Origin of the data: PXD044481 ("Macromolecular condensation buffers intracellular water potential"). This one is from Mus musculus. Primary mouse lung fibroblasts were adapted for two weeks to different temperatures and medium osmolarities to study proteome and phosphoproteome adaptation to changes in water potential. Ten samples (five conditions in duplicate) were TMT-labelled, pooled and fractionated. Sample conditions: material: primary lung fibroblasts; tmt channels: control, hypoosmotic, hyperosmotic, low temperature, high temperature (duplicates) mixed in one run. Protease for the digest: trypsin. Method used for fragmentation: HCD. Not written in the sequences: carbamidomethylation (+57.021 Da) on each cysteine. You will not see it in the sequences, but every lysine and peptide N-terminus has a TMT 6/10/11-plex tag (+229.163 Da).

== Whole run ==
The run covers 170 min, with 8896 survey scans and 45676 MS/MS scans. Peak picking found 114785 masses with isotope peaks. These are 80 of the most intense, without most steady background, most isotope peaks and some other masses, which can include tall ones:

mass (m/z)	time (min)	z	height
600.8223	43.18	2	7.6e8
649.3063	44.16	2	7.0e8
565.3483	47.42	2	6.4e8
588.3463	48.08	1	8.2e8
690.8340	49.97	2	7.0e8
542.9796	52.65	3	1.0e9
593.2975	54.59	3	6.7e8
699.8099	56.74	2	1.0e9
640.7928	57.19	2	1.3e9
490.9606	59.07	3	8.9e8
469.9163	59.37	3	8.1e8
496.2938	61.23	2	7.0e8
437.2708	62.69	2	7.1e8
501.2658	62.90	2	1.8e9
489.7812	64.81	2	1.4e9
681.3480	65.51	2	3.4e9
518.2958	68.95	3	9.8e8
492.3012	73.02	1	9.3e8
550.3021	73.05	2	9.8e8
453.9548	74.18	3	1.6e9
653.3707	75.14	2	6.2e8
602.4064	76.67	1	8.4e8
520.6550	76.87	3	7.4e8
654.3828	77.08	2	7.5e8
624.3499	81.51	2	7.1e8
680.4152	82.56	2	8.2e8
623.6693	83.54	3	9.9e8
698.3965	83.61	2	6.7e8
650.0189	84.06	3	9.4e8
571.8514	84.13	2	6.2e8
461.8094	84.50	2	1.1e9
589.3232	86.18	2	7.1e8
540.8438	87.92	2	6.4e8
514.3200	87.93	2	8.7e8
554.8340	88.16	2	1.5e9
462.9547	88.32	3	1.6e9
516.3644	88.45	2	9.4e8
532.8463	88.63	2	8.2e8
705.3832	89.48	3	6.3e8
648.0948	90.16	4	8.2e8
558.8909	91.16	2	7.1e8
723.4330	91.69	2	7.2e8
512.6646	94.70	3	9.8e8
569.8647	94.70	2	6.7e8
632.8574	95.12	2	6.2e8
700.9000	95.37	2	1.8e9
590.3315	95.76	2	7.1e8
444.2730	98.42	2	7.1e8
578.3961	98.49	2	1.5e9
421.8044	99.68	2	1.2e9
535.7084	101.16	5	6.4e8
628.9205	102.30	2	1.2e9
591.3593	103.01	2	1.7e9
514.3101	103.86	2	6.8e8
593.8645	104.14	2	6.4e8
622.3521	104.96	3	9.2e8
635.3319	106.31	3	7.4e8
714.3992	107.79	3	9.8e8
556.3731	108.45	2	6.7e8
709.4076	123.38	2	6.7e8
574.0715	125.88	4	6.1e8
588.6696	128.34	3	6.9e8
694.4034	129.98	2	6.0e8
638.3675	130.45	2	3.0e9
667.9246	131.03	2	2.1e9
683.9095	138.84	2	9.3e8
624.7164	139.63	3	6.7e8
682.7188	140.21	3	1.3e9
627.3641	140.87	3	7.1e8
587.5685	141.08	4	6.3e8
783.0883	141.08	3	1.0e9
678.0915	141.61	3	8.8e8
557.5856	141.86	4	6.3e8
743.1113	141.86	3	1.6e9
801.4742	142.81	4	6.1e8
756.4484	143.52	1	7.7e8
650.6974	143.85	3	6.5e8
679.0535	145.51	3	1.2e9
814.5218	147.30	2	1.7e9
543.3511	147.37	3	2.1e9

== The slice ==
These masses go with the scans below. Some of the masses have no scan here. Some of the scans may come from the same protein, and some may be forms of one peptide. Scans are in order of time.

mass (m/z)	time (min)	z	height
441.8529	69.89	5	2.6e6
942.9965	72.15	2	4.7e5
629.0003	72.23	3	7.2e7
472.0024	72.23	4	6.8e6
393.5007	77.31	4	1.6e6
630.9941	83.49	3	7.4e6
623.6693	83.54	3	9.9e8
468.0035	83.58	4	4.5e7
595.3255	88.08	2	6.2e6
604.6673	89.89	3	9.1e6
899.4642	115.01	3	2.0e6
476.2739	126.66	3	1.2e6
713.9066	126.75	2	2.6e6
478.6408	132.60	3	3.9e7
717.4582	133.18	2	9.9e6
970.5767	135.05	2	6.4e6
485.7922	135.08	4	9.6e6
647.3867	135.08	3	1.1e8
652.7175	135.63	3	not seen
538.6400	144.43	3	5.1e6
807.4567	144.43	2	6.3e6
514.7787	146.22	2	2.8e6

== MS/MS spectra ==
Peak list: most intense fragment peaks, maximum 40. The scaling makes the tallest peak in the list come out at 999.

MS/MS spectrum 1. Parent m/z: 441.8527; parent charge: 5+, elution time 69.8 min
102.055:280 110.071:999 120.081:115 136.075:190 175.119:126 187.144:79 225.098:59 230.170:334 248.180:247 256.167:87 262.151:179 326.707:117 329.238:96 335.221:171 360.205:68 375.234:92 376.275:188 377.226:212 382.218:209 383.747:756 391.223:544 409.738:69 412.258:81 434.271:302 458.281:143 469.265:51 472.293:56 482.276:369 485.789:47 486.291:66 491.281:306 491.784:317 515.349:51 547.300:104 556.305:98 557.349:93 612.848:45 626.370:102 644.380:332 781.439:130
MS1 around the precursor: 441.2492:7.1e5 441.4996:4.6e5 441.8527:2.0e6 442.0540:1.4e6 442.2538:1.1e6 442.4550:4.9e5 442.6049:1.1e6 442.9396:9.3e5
ID: VEVSHVTLEDTPHRK (confidence 99%)
Explained peaks: 102.055 imm(E) | 110.071 imm(H) | 225.098 int SH | 230.170 whole tag | 256.167 y4+++ | 326.707 y3-NH3++ | 329.238 b1 | 335.221 y3++ | 375.234 y4-NH3++ | 376.275 y1 | 382.218 b5-H2O++ | 383.747 y4++ | 391.223 b5++ | 434.271 y5++ | 458.281 b2 | 482.276 b7-H2O++ | 491.281 b7++ | 491.784 y6++ | 515.349 y2-NH3 | 547.300 y7-H2O++ | 556.305 y7++ | 557.349 b3 | 612.848 y8++ | 626.370 b4-H2O | 644.380 b4 | 781.439 b5

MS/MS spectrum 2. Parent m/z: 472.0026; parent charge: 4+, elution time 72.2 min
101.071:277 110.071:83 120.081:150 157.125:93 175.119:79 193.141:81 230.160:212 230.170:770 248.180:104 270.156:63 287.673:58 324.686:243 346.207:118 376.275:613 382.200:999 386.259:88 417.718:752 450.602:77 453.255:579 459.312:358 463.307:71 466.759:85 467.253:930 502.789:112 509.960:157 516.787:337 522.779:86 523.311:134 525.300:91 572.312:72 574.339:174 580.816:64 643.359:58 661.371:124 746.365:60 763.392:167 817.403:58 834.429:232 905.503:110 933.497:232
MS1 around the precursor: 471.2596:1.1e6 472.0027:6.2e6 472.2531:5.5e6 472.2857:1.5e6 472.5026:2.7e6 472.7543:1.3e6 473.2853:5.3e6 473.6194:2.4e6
ID: RFDDAVVQSDM[Oxidation]K (confidence 99%)
Explained peaks: 101.071 imm(Q) | 120.081 imm(F) | 230.170 whole tag | 324.686 b3++ | 376.275 y1 | 382.200 b4++ | 417.718 b5++ | 459.312 y2-CH4SO | 467.253 b6++ | 516.787 b7++ | 523.311 y2 | 574.339 y3-CH4SO | 580.816 b8++ | 661.371 y4-CH4SO | 746.365 b4-NH3 | 763.392 b4 | 817.403 b5-NH3 | 834.429 b5 | 905.503 a6 | 933.497 b6

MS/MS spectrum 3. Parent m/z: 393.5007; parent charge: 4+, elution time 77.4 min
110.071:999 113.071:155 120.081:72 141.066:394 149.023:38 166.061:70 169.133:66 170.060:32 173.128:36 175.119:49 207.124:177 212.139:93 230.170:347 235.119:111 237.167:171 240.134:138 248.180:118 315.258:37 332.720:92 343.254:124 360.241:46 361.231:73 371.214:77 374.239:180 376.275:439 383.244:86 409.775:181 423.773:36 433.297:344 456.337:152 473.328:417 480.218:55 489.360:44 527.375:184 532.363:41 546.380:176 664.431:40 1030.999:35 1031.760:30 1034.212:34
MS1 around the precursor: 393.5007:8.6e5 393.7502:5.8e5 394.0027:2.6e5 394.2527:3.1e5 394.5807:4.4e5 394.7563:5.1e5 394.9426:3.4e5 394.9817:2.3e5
ID: LLAHTVPHPK (confidence 99%)
Explained peaks: 110.071 imm(H) | 207.124 int PH-CO | 230.170 whole tag | 235.119 int PH | 237.167 y2++ | 315.258 a1 | 332.720 b4++ | 343.254 b1 | 374.239 b5-H2O++ | 376.275 y1 | 383.244 b5++ | 423.773 b6-H2O++ | 456.337 b2 | 473.328 y2 | 527.375 b3 | 664.431 b4

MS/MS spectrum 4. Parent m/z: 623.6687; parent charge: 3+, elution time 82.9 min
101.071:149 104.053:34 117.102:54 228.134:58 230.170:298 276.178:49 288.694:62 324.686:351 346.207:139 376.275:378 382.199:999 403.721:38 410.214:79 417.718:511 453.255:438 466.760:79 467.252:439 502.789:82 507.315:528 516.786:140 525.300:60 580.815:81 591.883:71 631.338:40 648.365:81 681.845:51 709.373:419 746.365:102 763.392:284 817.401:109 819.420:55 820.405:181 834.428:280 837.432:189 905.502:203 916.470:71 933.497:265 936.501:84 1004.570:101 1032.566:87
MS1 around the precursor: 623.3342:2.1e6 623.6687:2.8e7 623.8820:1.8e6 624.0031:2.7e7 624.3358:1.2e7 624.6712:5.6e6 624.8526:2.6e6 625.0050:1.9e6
Against scan 2, the neutral mass is about 16.00 Da lighter. Recurring here: scan 2's b4++, b5, b5++, b6, b6++, b7++, b8++ and y1. Shifted by that mass: scan 2's y2 to 507.315.
ID: RFDDAVVQSDMK (confidence 99%)
Explained peaks: 101.071 imm(Q) | 104.053 imm(M) | 228.134 int VQ | 230.170 whole tag | 324.686 b3++ | 376.275 y1 | 382.199 b4++ | 410.214 y5-H2O++ | 417.718 b5++ | 467.252 b6++ | 507.315 y2 | 516.786 b7++ | 580.815 b8++ | 631.338 b3-NH3 | 648.365 b3 | 681.845 b10++ | 709.373 y4 | 746.365 b4-NH3 | 763.392 b4 | 817.401 b5-NH3 | 819.420 y5-H2O | 820.405 y5-NH3 | 834.428 b5 | 837.432 y5 | 905.502 a6 | 916.470 b6-NH3 | 933.497 b6 | 936.501 y6 | 1004.570 a7 | 1032.566 b7

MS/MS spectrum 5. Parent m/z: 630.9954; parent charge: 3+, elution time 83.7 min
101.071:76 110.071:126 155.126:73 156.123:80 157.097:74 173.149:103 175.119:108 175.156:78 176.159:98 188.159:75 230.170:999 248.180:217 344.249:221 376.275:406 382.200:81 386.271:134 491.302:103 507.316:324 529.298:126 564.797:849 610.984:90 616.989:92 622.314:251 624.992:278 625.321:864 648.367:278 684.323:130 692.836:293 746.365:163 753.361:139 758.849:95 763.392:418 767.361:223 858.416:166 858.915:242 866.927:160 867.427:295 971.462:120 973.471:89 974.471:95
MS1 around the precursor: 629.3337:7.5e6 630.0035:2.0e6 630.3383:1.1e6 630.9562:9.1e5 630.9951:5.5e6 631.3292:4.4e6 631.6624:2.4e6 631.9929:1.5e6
ID: RFDDAVVQSDMK with a sodium ion in place of a proton (+21.982 Da) (unlocalised) (confidence 35%)
Explained peaks: 101.071 imm(Q) | 230.170 whole tag | 376.275 y1 | 382.200 b4++ | 386.271 b1 | 507.316 y2 | 564.797 y8++ | 622.314 y9++ | 624.992 precursor-H2O+++ | 625.321 precursor-NH3+++ | 648.367 b3 | 684.323 b10-NH3++ | 692.836 b10++ | 746.365 b4-NH3 | 753.361 y11++ | 763.392 b4

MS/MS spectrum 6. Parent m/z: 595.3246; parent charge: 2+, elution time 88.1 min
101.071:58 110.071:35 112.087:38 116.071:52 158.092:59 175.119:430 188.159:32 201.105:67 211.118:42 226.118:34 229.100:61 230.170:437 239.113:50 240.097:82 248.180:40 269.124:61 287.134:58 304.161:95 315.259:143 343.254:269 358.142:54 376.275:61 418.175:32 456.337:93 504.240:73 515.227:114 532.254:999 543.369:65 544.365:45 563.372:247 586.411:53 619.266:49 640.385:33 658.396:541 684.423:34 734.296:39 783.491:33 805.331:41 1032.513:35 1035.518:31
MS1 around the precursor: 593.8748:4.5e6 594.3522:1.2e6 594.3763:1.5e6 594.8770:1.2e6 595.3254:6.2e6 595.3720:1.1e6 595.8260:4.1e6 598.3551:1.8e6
ID: LISDPMER (confidence 99%)
Explained peaks: 112.087 imm(R-NH3) | 158.092 y1-NH3 | 175.119 y1 | 201.105 int PM-CO | 229.100 int PM | 230.170 whole tag | 287.134 y2-NH3 | 304.161 y2 | 315.259 a1 | 343.254 b1 | 358.142 int PME | 418.175 y3-NH3 | 456.337 b2 | 515.227 y4-NH3 | 532.254 y4 | 543.369 b3 | 640.385 b4-H2O | 658.396 b4

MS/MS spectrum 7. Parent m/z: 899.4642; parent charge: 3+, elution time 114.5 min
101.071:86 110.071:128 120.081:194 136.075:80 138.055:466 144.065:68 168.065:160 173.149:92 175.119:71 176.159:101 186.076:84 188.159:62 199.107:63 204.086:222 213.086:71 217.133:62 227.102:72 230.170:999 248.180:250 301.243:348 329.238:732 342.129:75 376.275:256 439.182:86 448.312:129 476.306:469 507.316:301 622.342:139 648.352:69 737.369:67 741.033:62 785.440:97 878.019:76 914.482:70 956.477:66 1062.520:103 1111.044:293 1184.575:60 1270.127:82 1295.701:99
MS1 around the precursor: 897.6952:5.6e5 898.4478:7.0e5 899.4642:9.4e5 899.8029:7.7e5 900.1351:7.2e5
ID: VFPPDEMEQVSNKDDMK (confidence 99%)
Explained peaks: 101.071 imm(Q) | 120.081 imm(F) | 213.086 int PD | 230.170 whole tag | 301.243 a1 | 329.238 b1 | 342.129 int PDE | 376.275 y1 | 439.182 int PPDE | 448.312 a2 | 476.306 b2 | 507.316 y2 | 622.342 y3 | 648.352 y7++ | 737.369 y4 | 741.033 y15+++ | 785.440 b5 | 914.482 b6 | 956.477 y12++ | 1062.520 y14++ | 1111.044 y15++ | 1184.575 y16++ | 1295.701 y7

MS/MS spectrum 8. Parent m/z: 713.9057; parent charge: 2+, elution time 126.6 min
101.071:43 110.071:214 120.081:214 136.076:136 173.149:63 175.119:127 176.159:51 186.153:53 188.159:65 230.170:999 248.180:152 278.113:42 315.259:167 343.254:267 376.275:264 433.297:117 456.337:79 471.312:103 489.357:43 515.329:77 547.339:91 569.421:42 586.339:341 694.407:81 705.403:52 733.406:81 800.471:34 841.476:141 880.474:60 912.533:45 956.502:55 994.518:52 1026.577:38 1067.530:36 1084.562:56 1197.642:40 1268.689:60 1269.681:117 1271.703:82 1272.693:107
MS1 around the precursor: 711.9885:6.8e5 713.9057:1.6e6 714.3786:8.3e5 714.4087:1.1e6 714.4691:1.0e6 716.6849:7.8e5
ID: LQDFFNGK (confidence 99%)
Explained peaks: 101.071 imm(Q) | 120.081 imm(F) | 230.170 whole tag | 315.259 a1 | 343.254 b1 | 376.275 y1 | 433.297 y2 | 471.312 b2 | 547.339 y3 | 586.339 b3 | 694.407 y4 | 733.406 b4 | 841.476 y5 | 880.474 b5 | 956.502 y6 | 994.518 b6 | 1067.530 y7-NH3 | 1084.562 y7

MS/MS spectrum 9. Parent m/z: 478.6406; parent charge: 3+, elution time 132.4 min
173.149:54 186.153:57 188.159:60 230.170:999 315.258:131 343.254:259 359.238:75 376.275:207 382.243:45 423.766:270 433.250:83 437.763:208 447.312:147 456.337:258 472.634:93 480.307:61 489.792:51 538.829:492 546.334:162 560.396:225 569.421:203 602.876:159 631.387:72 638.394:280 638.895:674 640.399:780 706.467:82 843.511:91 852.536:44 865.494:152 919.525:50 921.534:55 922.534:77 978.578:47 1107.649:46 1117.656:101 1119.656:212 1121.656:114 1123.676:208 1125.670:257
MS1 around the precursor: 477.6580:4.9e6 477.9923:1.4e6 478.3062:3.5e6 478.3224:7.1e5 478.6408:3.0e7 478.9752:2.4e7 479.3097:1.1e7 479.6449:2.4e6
ID: LLLDNFLK (confidence 35%)
Explained peaks: 230.170 whole tag | 315.258 a1 | 343.254 b1 | 376.275 y1 | 433.250 y5++ | 456.337 b2 | 472.634 precursor-H2O+++ | 489.792 y6++ | 546.334 y7++ | 569.421 b3 | 865.494 y5 | 978.578 y6

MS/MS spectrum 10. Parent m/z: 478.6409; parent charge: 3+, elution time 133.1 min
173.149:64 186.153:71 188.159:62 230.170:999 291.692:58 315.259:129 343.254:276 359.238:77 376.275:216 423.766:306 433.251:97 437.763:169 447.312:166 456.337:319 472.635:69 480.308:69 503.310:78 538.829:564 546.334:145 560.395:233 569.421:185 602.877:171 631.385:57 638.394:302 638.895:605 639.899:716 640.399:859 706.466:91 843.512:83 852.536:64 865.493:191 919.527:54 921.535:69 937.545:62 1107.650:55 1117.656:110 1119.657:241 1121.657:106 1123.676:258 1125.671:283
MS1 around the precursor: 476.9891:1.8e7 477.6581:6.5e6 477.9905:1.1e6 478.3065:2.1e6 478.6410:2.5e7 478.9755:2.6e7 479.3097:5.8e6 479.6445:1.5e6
ID: LLLDNFLK (confidence 30%)
Explained peaks: 230.170 whole tag | 315.259 a1 | 343.254 b1 | 376.275 y1 | 433.251 y5++ | 456.337 b2 | 472.635 precursor-H2O+++ | 546.334 y7++ | 569.421 b3 | 865.493 y5

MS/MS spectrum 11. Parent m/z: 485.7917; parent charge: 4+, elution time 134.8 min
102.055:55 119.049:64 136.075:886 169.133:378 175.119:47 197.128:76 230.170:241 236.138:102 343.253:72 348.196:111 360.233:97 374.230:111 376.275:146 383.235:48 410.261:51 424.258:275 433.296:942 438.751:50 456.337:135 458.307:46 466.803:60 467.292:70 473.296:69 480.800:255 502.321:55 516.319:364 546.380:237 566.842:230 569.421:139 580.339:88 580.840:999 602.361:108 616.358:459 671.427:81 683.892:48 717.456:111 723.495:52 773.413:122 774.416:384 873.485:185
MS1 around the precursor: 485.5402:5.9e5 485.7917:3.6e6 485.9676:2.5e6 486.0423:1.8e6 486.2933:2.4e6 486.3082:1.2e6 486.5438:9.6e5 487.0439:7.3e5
ID: MKEIAEAYLGK (confidence 99%)
Explained peaks: 102.055 imm(E) | 136.075 imm(Y) | 230.170 whole tag | 376.275 y1 | 424.258 b3++ | 433.296 y2 | 480.800 b4++ | 516.319 b5++ | 546.380 y3 | 580.840 b6++ | 616.358 b7++ | 671.427 int KEIA

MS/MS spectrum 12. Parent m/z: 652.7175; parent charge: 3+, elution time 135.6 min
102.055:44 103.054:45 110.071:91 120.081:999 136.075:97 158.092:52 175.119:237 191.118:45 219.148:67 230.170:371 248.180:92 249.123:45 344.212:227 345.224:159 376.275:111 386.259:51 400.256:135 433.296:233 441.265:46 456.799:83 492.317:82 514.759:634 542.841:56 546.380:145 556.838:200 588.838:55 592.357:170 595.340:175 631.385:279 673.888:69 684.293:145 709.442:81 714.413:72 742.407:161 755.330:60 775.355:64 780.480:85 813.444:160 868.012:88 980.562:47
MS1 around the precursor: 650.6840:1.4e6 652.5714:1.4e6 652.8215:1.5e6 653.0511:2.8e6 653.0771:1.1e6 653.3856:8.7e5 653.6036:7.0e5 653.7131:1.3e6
Relative to scan 11, this peptide measures about 15.99 Da heavier. The peaks in common include that scan's y1, y2 and y3. Shifted by that mass, divided by the ion's charge: that scan's b6++ to 588.838.
ID: M[Oxidation]KEIAEAYLGK (confidence 90%)
Explained peaks: 102.055 imm(E) | 136.075 imm(Y) | 230.170 whole tag | 376.275 y1 | 433.296 y2 | 546.380 y3 | 588.838 b6++ | 631.385 precursor-CH4SO+++ | 709.442 y4 | 780.480 y5 | 980.562 y7

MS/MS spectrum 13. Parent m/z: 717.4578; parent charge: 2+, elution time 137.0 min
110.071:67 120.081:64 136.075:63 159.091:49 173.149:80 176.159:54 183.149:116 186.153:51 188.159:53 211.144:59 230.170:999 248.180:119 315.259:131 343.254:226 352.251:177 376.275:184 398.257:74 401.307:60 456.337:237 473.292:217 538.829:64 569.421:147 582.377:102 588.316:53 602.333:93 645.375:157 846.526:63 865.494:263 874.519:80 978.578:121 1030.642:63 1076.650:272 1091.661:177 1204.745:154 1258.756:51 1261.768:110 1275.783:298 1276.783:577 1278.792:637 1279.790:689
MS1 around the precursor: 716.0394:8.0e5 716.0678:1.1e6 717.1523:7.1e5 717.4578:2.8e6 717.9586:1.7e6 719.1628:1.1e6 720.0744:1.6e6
ID: LLLDNFLK (confidence 60%)
Explained peaks: 120.081 imm(F) | 230.170 whole tag | 315.259 a1 | 343.254 b1 | 376.275 y1 | 456.337 b2 | 569.421 b3 | 865.494 y5 | 978.578 y6 | 1091.661 y7

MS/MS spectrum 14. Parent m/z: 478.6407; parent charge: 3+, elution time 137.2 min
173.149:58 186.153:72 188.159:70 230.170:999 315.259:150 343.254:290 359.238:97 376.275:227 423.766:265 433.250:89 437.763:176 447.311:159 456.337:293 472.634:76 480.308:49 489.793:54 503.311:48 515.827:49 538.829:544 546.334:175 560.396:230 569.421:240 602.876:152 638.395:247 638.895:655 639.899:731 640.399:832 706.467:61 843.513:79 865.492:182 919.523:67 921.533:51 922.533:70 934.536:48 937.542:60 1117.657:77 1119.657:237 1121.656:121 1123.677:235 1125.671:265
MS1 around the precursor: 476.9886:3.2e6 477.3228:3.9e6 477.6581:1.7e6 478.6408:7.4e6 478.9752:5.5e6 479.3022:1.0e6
ID: LLLDNFLK (confidence 35%)
Explained peaks: 230.170 whole tag | 315.259 a1 | 343.254 b1 | 376.275 y1 | 433.250 y5++ | 456.337 b2 | 472.634 precursor-H2O+++ | 489.793 y6++ | 546.334 y7++ | 569.421 b3 | 865.492 y5

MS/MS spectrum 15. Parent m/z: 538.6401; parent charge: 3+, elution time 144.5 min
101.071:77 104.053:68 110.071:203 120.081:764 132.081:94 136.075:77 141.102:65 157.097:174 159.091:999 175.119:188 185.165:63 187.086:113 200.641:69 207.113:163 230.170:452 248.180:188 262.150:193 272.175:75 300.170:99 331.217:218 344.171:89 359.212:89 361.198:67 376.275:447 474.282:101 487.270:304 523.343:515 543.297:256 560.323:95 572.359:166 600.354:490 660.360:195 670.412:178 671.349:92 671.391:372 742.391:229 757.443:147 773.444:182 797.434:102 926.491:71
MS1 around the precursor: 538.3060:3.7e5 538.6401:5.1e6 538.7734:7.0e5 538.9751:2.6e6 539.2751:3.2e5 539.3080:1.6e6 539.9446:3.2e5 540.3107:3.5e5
ID: TPDQAVLWLWR (confidence 99%)
Explained peaks: 101.071 imm(Q) | 159.091 imm(W) | 175.119 y1 | 230.170 whole tag | 331.217 b1 | 344.171 y2-NH3 | 361.198 y2 | 474.282 y3 | 543.297 b3 | 660.360 y4 | 671.349 b4 | 742.391 b5 | 773.444 y5
Looks chimeric with: EAGLAWSFFK, 3+, precursor 538.64. Ions: 376.275 y1 | 487.270 b3 | 523.343 y2 | 600.354 b4 | 670.412 y3 | 671.391 b5 | 757.443 y4

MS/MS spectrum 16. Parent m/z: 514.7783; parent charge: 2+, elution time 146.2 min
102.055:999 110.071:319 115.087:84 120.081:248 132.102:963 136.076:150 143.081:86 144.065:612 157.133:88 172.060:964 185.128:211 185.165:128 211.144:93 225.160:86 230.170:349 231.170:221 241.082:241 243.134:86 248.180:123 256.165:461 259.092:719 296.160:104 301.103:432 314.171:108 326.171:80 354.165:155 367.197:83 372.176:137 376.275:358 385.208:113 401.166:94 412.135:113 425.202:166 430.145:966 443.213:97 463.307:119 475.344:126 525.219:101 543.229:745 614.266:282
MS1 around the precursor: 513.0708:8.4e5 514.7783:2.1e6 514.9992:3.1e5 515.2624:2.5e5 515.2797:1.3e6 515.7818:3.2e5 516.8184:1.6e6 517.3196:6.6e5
ID: unidentified

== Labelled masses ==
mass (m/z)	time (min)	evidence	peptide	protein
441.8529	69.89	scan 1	VEVSHVTLEDTPHRK	Zc3h13
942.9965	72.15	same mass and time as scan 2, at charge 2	RFDDAVVQSDM[Oxidation]K	Hspa8
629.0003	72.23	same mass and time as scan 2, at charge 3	RFDDAVVQSDM[Oxidation]K	Hspa8
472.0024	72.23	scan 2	RFDDAVVQSDM[Oxidation]K	Hspa8
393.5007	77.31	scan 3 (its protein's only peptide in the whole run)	LLAHTVPHPK	Phka1 (rests on one peptide)
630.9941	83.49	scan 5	RFDDAVVQSDMK and a sodium ion in place of a proton (+21.982 Da), position not fixed by the fragments (only a guess)	Hspa8, if the peptide is right
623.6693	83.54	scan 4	RFDDAVVQSDMK	Hspa8
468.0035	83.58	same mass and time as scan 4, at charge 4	RFDDAVVQSDMK	Hspa8
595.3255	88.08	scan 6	LISDPMER	Zc3h13
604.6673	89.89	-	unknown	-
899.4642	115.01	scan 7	VFPPDEMEQVSNKDDMK	Mtch1
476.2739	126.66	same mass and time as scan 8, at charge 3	LQDFFNGK	Hspa8 (or a close relative)
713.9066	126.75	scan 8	LQDFFNGK	Hspa8 (or a close relative)
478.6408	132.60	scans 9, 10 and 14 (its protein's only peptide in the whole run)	LLLDNFLK (only a guess)	Kif21b, if the peptide is right (rests on one peptide)
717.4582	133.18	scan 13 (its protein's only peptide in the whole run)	LLLDNFLK (uncertain)	Kif21b, if the peptide is right (rests on one peptide)
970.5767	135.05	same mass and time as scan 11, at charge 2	MKEIAEAYLGK	Hspa8
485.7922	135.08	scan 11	MKEIAEAYLGK	Hspa8
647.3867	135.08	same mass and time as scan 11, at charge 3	MKEIAEAYLGK	Hspa8
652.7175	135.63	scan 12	M[Oxidation]KEIAEAYLGK	Hspa8
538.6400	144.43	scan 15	TPDQAVLWLWR	Qsox2
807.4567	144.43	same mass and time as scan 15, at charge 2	TPDQAVLWLWR	Qsox2
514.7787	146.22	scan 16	unknown	-

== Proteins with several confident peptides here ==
- Scans 1 and 6: 2 peptides of Zinc finger CCCH domain-containing protein 13 (Zc3h13, E9Q784). These scans cover residues 1233-1247 and 1425-1432 of its 1729 residues.
- Scans 2, 4, 8, 11 and 12: 3 peptides of Heat shock cognate 71 kDa protein (Hspa8, P63017). These scans cover residues 77-88, 127-137 and 350-357 of its 646 residues. 1 of the peptides could also come from a close relative. Scan 5 may belong here too.